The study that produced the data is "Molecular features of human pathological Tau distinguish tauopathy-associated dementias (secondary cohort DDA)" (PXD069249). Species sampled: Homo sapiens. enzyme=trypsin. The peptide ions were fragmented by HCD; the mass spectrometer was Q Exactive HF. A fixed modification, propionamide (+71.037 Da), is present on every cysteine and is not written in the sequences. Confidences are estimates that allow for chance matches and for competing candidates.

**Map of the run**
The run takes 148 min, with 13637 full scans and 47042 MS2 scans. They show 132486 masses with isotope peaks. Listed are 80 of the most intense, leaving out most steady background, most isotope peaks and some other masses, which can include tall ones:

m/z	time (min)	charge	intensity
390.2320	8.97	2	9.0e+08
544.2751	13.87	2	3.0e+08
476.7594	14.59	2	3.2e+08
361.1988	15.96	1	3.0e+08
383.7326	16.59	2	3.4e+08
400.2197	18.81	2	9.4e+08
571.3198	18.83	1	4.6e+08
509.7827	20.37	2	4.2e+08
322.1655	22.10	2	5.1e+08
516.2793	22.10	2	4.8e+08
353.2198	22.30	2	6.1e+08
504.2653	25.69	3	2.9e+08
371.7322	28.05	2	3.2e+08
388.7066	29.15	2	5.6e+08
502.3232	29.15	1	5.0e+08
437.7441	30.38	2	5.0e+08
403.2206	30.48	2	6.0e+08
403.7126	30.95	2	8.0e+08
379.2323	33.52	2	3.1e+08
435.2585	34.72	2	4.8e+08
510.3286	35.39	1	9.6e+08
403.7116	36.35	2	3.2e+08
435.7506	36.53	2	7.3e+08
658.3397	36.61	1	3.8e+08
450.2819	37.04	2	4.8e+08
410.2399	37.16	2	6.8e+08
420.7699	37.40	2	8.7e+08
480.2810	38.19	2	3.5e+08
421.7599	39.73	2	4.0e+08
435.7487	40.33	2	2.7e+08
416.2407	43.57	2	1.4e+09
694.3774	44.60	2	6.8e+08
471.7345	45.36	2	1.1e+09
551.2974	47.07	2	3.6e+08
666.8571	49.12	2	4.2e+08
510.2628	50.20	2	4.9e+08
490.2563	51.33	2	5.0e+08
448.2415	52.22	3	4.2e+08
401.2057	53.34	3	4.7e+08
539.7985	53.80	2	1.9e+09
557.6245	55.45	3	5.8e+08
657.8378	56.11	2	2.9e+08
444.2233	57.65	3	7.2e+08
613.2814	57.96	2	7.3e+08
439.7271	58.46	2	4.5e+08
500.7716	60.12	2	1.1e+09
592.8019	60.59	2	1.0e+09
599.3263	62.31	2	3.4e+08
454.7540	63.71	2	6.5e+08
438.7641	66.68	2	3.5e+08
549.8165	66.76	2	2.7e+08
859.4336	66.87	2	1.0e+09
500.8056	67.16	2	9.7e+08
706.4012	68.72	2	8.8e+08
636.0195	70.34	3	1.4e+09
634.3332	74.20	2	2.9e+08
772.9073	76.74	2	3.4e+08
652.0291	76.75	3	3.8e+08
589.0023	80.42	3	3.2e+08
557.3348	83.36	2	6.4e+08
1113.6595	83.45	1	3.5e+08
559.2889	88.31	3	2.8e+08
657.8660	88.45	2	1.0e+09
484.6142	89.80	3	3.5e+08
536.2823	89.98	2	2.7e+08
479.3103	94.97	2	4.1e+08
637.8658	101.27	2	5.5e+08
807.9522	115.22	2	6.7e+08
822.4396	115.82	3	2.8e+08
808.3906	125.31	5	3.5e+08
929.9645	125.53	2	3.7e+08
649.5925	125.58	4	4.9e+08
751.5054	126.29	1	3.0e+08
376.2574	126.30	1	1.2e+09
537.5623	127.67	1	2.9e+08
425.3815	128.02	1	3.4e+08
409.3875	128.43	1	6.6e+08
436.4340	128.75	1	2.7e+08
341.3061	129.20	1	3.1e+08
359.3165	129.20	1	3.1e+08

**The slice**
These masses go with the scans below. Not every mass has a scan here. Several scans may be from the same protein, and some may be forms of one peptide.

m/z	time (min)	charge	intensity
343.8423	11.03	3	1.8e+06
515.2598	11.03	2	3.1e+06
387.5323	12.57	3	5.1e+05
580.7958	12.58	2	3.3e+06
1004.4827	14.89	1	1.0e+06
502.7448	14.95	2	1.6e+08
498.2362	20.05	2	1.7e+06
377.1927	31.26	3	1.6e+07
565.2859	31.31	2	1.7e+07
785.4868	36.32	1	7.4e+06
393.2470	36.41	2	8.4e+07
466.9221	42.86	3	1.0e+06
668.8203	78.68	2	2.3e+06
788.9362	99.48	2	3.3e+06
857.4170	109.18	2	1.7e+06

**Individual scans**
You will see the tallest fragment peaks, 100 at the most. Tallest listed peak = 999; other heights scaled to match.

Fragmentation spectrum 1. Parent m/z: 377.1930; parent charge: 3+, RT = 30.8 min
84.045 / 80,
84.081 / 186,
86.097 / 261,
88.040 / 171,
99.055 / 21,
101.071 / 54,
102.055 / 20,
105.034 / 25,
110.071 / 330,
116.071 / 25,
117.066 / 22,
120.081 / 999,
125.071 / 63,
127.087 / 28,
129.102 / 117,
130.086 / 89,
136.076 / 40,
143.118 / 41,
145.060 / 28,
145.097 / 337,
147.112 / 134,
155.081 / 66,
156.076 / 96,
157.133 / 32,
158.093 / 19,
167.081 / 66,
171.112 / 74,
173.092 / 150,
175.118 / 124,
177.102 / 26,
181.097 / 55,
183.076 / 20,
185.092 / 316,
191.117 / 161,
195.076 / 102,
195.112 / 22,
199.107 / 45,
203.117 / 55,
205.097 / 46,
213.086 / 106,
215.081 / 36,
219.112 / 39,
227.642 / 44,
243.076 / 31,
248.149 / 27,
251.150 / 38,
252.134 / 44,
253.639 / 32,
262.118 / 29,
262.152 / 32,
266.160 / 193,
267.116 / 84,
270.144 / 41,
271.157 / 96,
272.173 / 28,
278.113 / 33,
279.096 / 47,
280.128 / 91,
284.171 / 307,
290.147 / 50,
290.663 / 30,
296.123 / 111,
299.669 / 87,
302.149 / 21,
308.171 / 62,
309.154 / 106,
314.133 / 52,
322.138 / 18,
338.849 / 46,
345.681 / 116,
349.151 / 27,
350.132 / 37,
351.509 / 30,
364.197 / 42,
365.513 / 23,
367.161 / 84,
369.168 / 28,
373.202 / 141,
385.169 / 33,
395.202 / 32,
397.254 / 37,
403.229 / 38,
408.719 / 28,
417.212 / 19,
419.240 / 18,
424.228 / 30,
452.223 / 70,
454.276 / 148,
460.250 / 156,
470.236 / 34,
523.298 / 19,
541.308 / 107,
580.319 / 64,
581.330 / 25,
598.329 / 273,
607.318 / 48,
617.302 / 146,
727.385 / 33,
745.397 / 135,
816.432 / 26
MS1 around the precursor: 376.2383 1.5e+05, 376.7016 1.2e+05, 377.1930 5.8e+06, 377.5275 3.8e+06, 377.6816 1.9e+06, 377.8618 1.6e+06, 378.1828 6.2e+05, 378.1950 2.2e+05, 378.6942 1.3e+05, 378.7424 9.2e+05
Hits:
- DPTAFGSGIHK: 0.99
Protein: Hyaluronan and proteoglycan link protein 1 (HAPLN1, P10915)
Fragment assignments:
* 120.081 = immonium F
* 145.097 = internal-TA-CO
* 110.071 = immonium H
* 185.092 = a2+
* 284.171 = y2+
* 598.329 = y6+
* 86.097 = immonium L/I
* 266.160 = y2-H2O+
* 84.081 = immonium K-NH3
* 88.040 = a1+
* 191.117 = internal-AF-CO
* 173.092 = internal-TA
* 454.276 = y4+
* 373.202 = y7++
* 745.397 = y7+
* 147.112 = y1+
* 129.102 = y1-H2O+
* 296.123 = b3-H2O+
* 541.308 = y5+
* 213.086 = b2+
* 195.076 = b2-H2O+
* 271.157 = y5++
* 130.086 = y1-NH3+
* 299.669 = y6++
* 367.161 = b4-H2O+
* 171.112 = internal-GI
* 155.081 = internal-TA-H2O
* 580.319 = y6-H2O+
* 308.171 = internal-GIH
* 181.097 = internal-PT-H2O
* 314.133 = b3+
* 338.849 = y10+++
* 205.097 = internal-FG
* 199.107 = internal-PT
* 252.134 = internal-PTA-H2O
* 227.642 = y4++
* 364.197 = y7-H2O++
* 270.144 = internal-PTA
* 143.118 = internal-GI-CO
* 219.112 = internal-AF
* 251.150 = internal-IH
* 397.254 = y3+
* 727.385 = y7-H2O+
* 385.169 = b4+
* 395.202 = internal-SGIH
* 262.152 = y5-H2O++
* 290.663 = y6-H2O++
* 145.060 = internal-GS
* 408.719 = y8++
* 349.151 = internal-FGSG
* 816.432 = y8+
* 177.102 = internal-FG-CO
* 117.066 = internal-GS-CO
* 523.298 = y5-H2O+
* 417.212 = internal-PTAF

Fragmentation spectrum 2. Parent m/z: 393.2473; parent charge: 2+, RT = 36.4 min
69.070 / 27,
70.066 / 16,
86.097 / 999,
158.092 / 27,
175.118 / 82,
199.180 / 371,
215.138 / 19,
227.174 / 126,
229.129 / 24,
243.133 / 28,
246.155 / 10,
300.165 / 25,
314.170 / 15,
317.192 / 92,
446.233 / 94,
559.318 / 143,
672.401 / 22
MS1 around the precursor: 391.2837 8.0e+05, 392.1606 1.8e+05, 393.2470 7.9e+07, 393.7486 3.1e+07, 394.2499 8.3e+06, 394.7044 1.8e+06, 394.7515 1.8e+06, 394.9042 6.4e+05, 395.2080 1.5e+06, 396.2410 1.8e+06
Hits:
- ILLEAAR: 0.99
Protein: 4-trimethylaminobutyraldehyde dehydrogenase (ALDH9A1, P49189) (or a close relative)
Fragment assignments:
* 86.097 = immonium L/I
* 199.180 = a2+
* 559.318 = y5+
* 227.174 = b2+
* 446.233 = y4+
* 317.192 = y3+
* 175.118 = y1+
* 243.133 = internal-LE
* 158.092 = y1-NH3+
* 300.165 = y3-NH3+
* 229.129 = y2-NH3+
* 672.401 = y6+
* 215.138 = internal-LE-CO
* 314.170 = internal-LEA
* 246.155 = y2+

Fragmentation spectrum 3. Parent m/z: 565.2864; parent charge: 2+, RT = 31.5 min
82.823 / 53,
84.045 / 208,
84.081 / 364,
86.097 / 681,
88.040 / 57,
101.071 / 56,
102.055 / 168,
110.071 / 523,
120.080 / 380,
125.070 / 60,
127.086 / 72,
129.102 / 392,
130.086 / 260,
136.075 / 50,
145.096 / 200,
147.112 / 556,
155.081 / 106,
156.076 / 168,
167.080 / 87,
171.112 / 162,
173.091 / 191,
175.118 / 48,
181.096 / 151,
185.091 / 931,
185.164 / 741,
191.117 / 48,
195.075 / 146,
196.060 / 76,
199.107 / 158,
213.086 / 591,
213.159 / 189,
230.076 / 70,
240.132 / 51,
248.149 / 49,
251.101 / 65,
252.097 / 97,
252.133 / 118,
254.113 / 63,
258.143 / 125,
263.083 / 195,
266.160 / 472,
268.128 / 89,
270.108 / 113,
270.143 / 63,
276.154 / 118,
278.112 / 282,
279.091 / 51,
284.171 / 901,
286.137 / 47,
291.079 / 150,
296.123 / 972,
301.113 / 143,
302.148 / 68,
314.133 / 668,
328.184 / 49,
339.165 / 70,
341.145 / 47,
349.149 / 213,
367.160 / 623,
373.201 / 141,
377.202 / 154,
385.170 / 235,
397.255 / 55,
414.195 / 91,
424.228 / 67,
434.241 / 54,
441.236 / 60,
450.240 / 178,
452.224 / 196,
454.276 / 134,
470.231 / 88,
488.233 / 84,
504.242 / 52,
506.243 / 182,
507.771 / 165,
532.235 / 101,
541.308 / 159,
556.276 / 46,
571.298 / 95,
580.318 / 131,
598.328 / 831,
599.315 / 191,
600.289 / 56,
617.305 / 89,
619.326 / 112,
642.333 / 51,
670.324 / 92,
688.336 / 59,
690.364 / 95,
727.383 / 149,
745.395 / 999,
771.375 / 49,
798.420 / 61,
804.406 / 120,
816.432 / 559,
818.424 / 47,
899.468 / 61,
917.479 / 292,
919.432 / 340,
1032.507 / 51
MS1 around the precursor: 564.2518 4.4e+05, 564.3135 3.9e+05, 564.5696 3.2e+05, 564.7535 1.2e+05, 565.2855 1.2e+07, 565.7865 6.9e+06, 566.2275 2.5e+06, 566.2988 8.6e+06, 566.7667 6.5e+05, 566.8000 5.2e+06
The same neutral mass as scan 1, at another charge. Recurring here: that scan's y2+, y3+, y4+, y5+, y6+, y7+, y7++ and y8+.
Hits:
- DPTAFGSGIHK: 0.99
Protein: Hyaluronan and proteoglycan link protein 1 (HAPLN1, P10915)
Fragment assignments:
* 745.395 = y7+
* 296.123 = b3-H2O+
* 185.091 = a2+
* 284.171 = y2+
* 598.328 = y6+
* 86.097 = immonium L/I
* 314.133 = b3+
* 367.160 = b4-H2O+
* 213.086 = b2+
* 816.432 = y8+
* 147.112 = y1+
* 110.071 = immonium H
* 266.160 = y2-H2O+
* 129.102 = y1-H2O+
* 120.080 = immonium F
* 84.081 = immonium K-NH3
* 917.479 = y9+
* 130.086 = y1-NH3+
* 385.170 = b4+
* 349.149 = internal-FGSG
* 145.096 = internal-TA-CO
* 173.091 = internal-TA
* 450.240 = y9-H2O++
* 507.771 = y10++
* 171.112 = internal-GI
* 541.308 = y5+
* 199.107 = internal-PT
* 181.096 = internal-PT-H2O
* 727.383 = y7-H2O+
* 195.075 = b2-H2O+
* 373.201 = y7++
* 454.276 = y4+
* 580.318 = y6-H2O+
* 258.143 = internal-SGI
* 252.133 = internal-PTA-H2O
* 155.081 = internal-TA-H2O
* 532.235 = b5+
* 270.143 = internal-PTA
* 798.420 = y8-H2O+
* 899.468 = y9-H2O+
* 88.040 = a1+
* 397.255 = y3+
* 504.242 = a5+
* 240.132 = internal-SGI-H2O
* 286.137 = a3+
* 556.276 = prec-H2O++

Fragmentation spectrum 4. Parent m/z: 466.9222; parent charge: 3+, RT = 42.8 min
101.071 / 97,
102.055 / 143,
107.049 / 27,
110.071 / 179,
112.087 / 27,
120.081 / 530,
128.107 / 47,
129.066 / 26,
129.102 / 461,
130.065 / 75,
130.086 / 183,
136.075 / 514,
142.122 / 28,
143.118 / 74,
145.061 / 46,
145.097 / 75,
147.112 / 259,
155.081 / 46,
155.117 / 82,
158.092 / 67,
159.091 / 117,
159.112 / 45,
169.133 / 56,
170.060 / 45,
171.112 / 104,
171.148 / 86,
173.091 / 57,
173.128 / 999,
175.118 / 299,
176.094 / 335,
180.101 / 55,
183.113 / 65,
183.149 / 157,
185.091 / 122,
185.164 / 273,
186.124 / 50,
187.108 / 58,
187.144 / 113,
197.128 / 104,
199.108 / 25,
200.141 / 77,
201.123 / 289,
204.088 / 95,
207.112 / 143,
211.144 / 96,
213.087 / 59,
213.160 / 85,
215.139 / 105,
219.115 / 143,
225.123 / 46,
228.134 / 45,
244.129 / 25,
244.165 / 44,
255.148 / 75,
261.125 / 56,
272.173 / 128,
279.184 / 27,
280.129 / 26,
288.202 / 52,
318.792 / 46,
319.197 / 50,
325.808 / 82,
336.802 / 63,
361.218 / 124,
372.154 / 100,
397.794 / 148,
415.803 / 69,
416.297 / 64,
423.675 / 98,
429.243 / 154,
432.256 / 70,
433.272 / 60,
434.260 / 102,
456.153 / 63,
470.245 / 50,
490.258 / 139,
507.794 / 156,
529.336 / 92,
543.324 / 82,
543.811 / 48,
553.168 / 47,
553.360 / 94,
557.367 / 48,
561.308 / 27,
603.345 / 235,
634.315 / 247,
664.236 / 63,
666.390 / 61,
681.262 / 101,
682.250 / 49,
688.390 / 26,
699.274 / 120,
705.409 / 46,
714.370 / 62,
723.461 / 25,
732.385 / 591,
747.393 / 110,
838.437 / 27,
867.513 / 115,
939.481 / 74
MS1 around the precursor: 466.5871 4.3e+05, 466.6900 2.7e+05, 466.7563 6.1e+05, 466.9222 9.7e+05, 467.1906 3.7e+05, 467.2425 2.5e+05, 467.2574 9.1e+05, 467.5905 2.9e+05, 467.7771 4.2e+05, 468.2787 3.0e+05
Relative to scan 3, the neutral mass is about 269.19 Da heavier. The peaks in common include that scan's b2+. Moved by the same mass, divided by the ion's charge: that scan's y1+ to 416.297 (y3+ here), y2+ to 553.360 (y4+ here), y4+ to 723.461 (y6+ here), y6+ to 867.513 (y8+ here), y7++ to 507.794 (y9++ here).
Hits:
- DPTAFGSGIHKIR: 0.99
Protein: Hyaluronan and proteoglycan link protein 1 (HAPLN1, P10915)
Fragment assignments:
* 120.081 = immonium F
* 175.118 = y1+
* 110.071 = immonium H
* 507.794 = y9++
* 185.091 = a2+
* 867.513 = y8+
* 434.260 = y8++
* 553.360 = y4+
* 200.141 = y3-NH3++
* 158.092 = y1-NH3+
* 416.297 = y3+
* 213.087 = b2+
* 288.202 = y2+
* 112.087 = immonium R-NH3
* 723.461 = y6+
Likely co-fragmented peptide: SIELESVR [z=2] - b2+ 201.123, y3+ 361.218, y4+ 490.258, y5+ 603.345, y6+ 732.385

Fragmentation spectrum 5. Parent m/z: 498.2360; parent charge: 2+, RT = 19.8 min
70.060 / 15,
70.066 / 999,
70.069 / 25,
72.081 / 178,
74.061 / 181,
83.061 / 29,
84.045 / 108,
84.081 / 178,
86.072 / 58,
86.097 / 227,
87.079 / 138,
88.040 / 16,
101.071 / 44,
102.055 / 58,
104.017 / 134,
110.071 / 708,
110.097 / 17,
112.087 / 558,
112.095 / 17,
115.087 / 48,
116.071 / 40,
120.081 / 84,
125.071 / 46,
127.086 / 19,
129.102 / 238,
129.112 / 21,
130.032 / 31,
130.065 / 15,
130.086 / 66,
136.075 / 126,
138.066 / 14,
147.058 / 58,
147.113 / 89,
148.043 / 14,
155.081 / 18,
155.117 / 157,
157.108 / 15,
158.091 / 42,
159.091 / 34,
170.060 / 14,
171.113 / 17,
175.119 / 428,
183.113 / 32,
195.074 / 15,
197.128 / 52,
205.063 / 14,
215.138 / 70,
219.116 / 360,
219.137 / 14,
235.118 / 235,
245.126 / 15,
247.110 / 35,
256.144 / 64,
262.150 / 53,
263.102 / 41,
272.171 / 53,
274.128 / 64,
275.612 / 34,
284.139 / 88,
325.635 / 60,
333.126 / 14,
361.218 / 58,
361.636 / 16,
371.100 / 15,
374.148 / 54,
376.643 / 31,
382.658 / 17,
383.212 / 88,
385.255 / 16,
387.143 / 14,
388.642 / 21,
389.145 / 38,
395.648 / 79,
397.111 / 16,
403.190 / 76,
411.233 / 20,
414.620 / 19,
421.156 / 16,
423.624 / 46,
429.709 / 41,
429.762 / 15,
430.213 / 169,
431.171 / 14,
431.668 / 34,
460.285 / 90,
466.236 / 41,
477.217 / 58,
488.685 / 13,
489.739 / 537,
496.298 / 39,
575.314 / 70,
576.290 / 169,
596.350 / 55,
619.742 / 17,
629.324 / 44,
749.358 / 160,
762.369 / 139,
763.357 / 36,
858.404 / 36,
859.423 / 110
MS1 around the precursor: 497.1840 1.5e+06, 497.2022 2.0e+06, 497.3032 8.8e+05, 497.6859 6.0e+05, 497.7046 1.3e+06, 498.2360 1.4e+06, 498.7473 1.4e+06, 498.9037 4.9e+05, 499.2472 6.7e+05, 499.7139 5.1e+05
Hits:
- M[Oxidation]VCDVVSR: 0.99
Protein: Guanine nucleotide-binding protein G(o) subunit alpha (GNAO1, P09471)
Fragment assignments:
* 112.087 = immonium R-NH3
* 175.119 = y1+
* 219.116 = a2+
* 72.081 = immonium V
* 749.358 = y6+
* 460.285 = y4+
* 575.314 = y5+
* 361.218 = y3+
* 262.150 = y2+
* 158.091 = y1-NH3+
* 466.236 = prec-CH4SO++
* 247.110 = b2+
* 183.113 = b2-CH4SO+
* 129.112 = immonium R
* 421.156 = b3+
* 88.040 = immonium D
* 157.108 = y1-H2O+
* 245.126 = y2-NH3+

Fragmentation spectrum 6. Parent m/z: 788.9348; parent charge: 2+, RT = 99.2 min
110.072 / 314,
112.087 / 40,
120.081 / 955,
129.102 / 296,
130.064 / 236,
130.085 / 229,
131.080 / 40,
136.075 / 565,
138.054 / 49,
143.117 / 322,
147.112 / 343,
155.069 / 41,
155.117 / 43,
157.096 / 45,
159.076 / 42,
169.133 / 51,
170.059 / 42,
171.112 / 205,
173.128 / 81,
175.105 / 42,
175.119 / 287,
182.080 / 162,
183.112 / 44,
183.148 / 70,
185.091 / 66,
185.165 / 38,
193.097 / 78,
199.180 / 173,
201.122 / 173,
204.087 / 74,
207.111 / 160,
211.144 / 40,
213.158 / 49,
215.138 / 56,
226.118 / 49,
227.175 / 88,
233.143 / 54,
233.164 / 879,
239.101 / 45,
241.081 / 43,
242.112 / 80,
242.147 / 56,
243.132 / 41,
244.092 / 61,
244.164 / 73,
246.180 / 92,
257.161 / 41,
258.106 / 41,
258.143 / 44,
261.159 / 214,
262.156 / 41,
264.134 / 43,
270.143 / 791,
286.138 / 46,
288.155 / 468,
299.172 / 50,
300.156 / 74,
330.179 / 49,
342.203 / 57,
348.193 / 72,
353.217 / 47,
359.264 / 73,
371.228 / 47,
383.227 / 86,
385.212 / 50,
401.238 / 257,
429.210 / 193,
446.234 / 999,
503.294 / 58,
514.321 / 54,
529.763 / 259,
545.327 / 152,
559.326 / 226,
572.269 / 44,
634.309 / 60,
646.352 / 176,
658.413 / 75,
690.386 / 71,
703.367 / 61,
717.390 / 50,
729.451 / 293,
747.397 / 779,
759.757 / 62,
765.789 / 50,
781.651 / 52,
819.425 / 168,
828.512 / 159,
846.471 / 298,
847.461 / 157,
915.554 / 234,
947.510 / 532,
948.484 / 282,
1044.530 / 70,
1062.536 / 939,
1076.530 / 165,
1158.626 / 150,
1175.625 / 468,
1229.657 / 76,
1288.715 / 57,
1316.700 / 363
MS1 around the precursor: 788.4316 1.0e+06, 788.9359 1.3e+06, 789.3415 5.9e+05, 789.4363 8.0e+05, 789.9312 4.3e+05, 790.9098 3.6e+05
Hits:
- FISADQSVALGELVK: 0.99
Protein: Heat shock 70 kDa protein 12A (HSPA12A, O43301)
Fragment assignments:
* 120.081 = immonium F
* 233.164 = a2+
* 1316.700 = y13+
* 147.112 = y1+
* 129.102 = y1-H2O+
* 729.451 = y7+
* 915.554 = y9+
* 130.085 = y1-NH3+
* 261.159 = b2+
* 828.512 = y8+
* 545.327 = y5+
* 1158.626 = y11+
* 246.180 = y2+
* 1229.657 = y12+
* 658.413 = y6+
* 300.156 = internal-LGE
* 359.264 = y3+
* 348.193 = b3+
* 342.203 = internal-ELV
* 242.147 = internal-ALG
* 330.179 = b3-H2O+
* 371.228 = internal-SVAL
* 258.143 = internal-SVA
Likely co-fragmented peptide: SSLLLDTVTSIPSSR [z=2] - y1+ 175.119, b3+ 288.155, b4+ 401.238, y4+ 446.234, b5+ 514.321, y6+ 646.352, y7+ 747.397, y8+ 846.471, y9+ 947.510, y10+ 1062.536, y11+ 1175.625, y12+ 1288.715

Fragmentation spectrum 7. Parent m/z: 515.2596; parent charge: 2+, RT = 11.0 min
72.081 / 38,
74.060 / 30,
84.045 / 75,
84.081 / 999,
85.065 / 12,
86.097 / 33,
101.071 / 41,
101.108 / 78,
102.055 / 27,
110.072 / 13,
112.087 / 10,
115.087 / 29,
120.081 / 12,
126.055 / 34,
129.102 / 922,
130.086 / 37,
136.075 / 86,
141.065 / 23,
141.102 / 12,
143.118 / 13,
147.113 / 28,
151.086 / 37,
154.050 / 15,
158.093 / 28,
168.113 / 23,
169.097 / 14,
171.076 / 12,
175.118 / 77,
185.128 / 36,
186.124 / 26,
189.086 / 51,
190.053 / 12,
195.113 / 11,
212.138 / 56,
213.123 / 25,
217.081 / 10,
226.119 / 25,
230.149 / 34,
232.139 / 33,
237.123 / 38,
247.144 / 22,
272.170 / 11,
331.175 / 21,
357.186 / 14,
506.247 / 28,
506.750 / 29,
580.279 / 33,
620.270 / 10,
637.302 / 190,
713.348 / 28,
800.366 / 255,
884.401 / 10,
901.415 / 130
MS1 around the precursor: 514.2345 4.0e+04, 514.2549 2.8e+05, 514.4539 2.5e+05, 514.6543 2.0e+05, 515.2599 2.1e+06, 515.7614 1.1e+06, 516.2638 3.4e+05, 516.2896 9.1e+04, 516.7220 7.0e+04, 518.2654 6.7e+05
Hits:
- KTYGGYQGR: 0.99
Protein: Hyaluronan and proteoglycan link protein 1 (HAPLN1, P10915)
Fragment assignments:
* 84.081 = immonium K-NH3
* 800.366 = y7+
* 637.302 = y6+
* 901.415 = y8+
* 136.075 = immonium Y
* 101.108 = a1+
* 175.118 = y1+
* 84.045 = immonium Q-NH3
* 212.138 = b2-H2O+
* 101.071 = immonium Q
* 230.149 = b2+
* 580.279 = y5+
* 232.139 = y2+
* 74.060 = immonium T
* 506.750 = prec-H2O++ 13C
* 506.247 = prec-H2O++
* 158.093 = y1-NH3+
* 213.123 = b2-NH3+
* 620.270 = y6-NH3+
* 112.087 = immonium R-NH3

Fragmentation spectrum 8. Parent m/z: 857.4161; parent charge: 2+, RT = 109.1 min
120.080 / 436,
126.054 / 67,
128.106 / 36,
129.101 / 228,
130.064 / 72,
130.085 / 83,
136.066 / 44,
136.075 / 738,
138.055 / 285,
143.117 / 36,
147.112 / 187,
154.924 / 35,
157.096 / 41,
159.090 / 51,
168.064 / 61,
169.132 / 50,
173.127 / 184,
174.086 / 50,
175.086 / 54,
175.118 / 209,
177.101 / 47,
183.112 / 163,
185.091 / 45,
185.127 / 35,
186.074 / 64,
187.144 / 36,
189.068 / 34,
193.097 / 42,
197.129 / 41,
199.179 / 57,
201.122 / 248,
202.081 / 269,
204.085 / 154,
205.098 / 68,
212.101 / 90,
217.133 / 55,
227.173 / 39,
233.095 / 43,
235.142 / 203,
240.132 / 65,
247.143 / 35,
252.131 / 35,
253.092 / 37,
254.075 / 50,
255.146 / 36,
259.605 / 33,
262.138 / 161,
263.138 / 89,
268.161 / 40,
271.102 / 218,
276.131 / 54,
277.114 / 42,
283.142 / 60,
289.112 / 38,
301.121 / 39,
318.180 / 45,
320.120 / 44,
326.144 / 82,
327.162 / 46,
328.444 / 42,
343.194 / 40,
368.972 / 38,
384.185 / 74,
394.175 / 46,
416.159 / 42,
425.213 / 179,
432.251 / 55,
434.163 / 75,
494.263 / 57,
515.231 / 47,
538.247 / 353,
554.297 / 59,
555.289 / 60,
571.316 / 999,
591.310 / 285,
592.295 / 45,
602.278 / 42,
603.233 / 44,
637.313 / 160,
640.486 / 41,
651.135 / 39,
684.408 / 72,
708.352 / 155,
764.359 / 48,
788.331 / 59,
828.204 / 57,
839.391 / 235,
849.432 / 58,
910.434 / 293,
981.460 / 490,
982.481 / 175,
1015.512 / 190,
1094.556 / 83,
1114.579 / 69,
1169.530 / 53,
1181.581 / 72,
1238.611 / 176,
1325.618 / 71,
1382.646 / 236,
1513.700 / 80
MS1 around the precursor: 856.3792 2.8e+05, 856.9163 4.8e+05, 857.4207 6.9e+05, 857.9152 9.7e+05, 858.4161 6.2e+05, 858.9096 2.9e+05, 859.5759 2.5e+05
Hits:
- VTMGSGSLAAMAVFEDK: 0.99
Protein: Proteasome subunit beta type-7 (PSMB7, Q99436)
Fragment assignments:
* 981.460 = y9+
* 120.080 = immonium F
* 538.247 = y4+
* 910.434 = y8+
* 202.081 = internal-GSG
* 201.122 = b2+
* 1382.646 = y14+
* 839.391 = y7+
* 129.101 = y1-H2O+
* 147.112 = y1+
* 173.127 = a2+
* 1238.611 = y12+
* 183.112 = b2-H2O+
* 262.138 = y2+
* 637.313 = y5+
* 708.352 = y6+
* 1094.556 = y10+
* 130.085 = y1-NH3+
* 1513.700 = y15+
* 1181.581 = y11+
* 1325.618 = y13+
* 515.231 = b6-H2O+
* 318.180 = internal-AVF
* 343.194 = internal-SLAA
* 289.112 = internal-GSGS

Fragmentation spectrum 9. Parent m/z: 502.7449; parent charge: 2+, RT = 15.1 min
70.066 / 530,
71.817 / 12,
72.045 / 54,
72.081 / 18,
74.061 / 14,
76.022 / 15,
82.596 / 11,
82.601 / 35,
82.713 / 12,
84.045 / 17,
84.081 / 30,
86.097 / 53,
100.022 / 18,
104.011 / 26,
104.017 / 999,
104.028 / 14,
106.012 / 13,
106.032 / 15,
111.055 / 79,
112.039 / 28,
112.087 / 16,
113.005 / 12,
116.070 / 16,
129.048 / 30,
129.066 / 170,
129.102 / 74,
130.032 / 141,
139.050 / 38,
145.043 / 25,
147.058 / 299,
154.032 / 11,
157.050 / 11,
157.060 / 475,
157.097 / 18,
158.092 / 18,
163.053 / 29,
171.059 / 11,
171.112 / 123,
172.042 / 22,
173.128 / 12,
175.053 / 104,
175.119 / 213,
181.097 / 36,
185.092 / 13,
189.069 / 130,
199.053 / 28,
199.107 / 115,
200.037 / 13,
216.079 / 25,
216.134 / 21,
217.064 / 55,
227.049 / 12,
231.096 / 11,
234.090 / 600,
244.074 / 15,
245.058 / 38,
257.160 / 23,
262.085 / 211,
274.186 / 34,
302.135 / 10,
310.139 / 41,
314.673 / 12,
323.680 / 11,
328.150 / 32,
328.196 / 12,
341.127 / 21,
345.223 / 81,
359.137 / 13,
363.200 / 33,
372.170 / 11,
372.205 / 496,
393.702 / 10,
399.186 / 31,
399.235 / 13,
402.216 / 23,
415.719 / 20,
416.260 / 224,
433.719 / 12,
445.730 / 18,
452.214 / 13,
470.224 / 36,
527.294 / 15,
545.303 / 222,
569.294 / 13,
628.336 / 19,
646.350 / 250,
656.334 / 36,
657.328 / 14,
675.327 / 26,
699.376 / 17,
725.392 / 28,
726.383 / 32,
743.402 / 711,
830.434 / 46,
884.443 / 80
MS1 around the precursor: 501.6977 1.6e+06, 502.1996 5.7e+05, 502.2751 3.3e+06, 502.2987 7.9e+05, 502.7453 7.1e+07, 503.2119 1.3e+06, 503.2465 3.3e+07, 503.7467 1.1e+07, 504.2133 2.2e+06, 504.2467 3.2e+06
Hits:
- CSPTEAAVR: 0.99
Protein: Hyaluronan and proteoglycan link protein 1 (HAPLN1, P10915)
Fragment assignments:
* 743.402 = y7+
* 234.090 = a2+
* 70.066 = immonium P
* 372.205 = y7++
* 147.058 = a1+
* 646.350 = y6+
* 416.260 = y4+
* 545.303 = y5+
* 175.119 = y1+
* 262.085 = b2+
* 171.112 = internal-AV
* 199.107 = internal-PT
* 345.223 = y3+
* 830.434 = y8+
* 310.139 = internal-PTE-H2O
* 470.224 = internal-PTEAA
* 181.097 = internal-PT-H2O
* 274.186 = y2+
* 363.200 = y7-H2O++
* 328.150 = internal-PTE
* 399.186 = internal-PTEA
* 725.392 = y7-H2O+
* 257.160 = y2-NH3+
* 341.127 = b3-H2O+
* 415.719 = y8++
* 628.336 = y6-H2O+
* 158.092 = y1-NH3+
* 157.097 = internal-SP-CO
* 72.081 = immonium V
* 84.045 = immonium E-H2O
* 112.087 = immonium R-NH3
* 527.294 = y5-H2O+
* 244.074 = b2-H2O+
* 74.061 = immonium T
* 399.235 = y4-NH3+
* 359.137 = b3+
* 185.092 = internal-SP
* 569.294 = internal-PTEAAV
* 328.196 = y3-NH3+
* 314.673 = y6-H2O++
* 231.096 = internal-TE
* 323.680 = y6++
* 302.135 = internal-TEA

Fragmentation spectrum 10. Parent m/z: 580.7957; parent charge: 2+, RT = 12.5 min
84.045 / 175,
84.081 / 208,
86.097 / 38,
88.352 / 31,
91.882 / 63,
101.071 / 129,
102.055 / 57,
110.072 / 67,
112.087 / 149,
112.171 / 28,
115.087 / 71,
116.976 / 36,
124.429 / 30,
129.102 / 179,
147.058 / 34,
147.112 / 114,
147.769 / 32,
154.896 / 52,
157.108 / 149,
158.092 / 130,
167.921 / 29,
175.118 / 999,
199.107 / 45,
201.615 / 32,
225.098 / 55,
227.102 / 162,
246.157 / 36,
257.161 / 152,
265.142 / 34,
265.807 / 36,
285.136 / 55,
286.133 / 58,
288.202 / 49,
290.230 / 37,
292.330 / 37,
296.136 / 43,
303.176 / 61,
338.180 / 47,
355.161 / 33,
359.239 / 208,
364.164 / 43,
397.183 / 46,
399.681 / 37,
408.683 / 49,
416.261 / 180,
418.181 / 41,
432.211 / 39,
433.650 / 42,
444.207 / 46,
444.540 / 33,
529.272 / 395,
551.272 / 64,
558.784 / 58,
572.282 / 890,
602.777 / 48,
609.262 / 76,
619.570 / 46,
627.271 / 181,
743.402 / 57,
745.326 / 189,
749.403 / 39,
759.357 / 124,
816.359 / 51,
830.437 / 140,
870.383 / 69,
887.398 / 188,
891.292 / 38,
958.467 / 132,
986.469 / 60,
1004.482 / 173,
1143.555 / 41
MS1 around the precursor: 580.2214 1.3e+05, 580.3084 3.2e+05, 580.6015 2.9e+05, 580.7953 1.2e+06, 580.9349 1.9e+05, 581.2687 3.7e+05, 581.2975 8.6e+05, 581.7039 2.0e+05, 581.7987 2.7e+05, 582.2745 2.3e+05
Against scan 9, the neutral mass is about 156.10 Da heavier. The peaks in common include scan 9's y1+, y4+, y7+ and y8+. Shifted by that mass: that scan's b2+ to 418.181 (b3+ here).
Hits:
- RCSPTEAAVR: 0.99
Protein: Hyaluronan and proteoglycan link protein 1 (HAPLN1, P10915)
Fragment assignments:
* 175.118 = y1+
* 572.282 = prec-NH3++
* 745.326 = b6+
* 887.398 = b8+
* 416.261 = y4+
* 84.045 = immonium E-H2O
* 1004.482 = y9+
* 257.161 = y2-NH3+
* 157.108 = y1-H2O+
* 112.087 = immonium R-NH3
* 830.437 = y8+
* 158.092 = y1-NH3+
* 870.383 = b8-NH3+
* 986.469 = b9+
* 102.055 = immonium E
* 743.402 = y7+
* 816.359 = b7+
* 408.683 = b7++
* 444.207 = b8++
* 199.107 = internal-PT
* 364.164 = b6-H2O++
* 418.181 = b3+
* 399.681 = b7-H2O++
Likely co-fragmented peptide: SHATTEPEQTEPEQR [z=3] - b2+ 225.098, b3+ 296.136, y2+ 303.176, b4+ 397.183, y4+ 529.272, b6+ 627.271, y6+ 759.357

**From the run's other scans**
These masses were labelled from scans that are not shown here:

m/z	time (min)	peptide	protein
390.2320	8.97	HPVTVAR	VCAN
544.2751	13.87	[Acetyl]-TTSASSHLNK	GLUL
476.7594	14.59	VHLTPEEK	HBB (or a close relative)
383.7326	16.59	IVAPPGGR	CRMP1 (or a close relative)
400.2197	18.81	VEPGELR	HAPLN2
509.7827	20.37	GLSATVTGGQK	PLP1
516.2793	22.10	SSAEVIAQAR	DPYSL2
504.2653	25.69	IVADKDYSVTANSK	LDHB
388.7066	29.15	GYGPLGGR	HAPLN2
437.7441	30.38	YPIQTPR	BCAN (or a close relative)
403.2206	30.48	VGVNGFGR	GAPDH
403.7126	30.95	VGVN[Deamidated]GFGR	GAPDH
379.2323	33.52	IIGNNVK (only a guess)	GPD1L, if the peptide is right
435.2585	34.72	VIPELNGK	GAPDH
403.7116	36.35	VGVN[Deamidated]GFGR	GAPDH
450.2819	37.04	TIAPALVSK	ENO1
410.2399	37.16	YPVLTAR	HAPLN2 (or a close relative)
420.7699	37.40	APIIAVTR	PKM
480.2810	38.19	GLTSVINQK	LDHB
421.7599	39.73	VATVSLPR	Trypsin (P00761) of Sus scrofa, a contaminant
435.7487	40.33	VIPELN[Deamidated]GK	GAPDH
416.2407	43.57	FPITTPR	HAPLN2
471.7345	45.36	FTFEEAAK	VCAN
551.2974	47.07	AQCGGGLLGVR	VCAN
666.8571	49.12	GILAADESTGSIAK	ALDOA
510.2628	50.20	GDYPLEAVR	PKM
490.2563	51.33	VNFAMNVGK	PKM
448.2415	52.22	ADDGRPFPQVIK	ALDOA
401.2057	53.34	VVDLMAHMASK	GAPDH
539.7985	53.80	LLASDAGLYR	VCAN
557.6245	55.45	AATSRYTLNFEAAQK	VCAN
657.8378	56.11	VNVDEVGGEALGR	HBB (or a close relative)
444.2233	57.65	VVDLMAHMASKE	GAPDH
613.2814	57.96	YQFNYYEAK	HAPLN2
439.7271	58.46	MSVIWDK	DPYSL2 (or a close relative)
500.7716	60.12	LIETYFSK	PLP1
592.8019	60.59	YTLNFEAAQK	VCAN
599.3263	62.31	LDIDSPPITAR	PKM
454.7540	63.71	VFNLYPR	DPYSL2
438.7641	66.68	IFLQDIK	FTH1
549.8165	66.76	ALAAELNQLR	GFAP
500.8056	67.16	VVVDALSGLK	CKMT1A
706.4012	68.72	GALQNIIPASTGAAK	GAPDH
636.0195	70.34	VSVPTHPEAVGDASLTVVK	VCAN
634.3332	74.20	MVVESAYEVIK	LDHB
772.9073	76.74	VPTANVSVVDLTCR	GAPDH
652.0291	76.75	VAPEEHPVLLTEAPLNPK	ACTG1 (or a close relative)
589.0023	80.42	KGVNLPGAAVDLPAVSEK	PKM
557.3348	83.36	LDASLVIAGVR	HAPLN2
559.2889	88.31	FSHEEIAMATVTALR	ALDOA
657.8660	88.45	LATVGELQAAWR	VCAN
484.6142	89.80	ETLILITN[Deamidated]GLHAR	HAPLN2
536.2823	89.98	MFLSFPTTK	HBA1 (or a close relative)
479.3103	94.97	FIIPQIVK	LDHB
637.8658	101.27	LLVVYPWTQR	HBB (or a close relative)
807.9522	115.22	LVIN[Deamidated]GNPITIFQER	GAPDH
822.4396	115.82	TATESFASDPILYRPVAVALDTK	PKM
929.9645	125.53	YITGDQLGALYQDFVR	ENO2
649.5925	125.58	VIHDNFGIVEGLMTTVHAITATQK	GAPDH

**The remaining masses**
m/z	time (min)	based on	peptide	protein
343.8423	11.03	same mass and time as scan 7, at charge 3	KTYGGYQGR	HAPLN1
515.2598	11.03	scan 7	KTYGGYQGR	HAPLN1
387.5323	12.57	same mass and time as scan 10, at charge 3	RCSPTEAAVR	HAPLN1
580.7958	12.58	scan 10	RCSPTEAAVR	HAPLN1
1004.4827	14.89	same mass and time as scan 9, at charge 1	CSPTEAAVR	HAPLN1
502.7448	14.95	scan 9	CSPTEAAVR	HAPLN1
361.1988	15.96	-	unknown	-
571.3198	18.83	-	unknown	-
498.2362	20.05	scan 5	M[Oxidation]VCDVVSR	GNAO1
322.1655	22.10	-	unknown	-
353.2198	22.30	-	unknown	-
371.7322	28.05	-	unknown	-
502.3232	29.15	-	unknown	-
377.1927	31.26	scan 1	DPTAFGSGIHK	HAPLN1
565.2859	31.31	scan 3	DPTAFGSGIHK	HAPLN1
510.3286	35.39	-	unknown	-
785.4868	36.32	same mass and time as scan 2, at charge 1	ILLEAAR	ALDH9A1 (or a close relative)
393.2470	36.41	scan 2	ILLEAAR	ALDH9A1 (or a close relative)
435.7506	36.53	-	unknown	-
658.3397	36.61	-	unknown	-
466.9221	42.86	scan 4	DPTAFGSGIHKIR	HAPLN1
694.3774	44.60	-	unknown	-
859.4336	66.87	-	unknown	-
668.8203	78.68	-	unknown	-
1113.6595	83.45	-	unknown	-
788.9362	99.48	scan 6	FISADQSVALGELVK	HSPA12A
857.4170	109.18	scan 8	VTMGSGSLAAMAVFEDK	PSMB7
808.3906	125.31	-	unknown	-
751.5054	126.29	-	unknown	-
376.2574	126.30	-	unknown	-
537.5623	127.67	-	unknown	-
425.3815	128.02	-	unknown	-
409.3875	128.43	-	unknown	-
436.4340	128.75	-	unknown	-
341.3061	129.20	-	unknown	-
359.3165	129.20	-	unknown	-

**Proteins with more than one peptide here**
- Scans 1, 3, 4, 7, 9 and 10: 5 peptides of Hyaluronan and proteoglycan link protein 1 (HAPLN1, P10915). These scans cover residues 66-78, 103-111 and 324-333 of its 354 residues.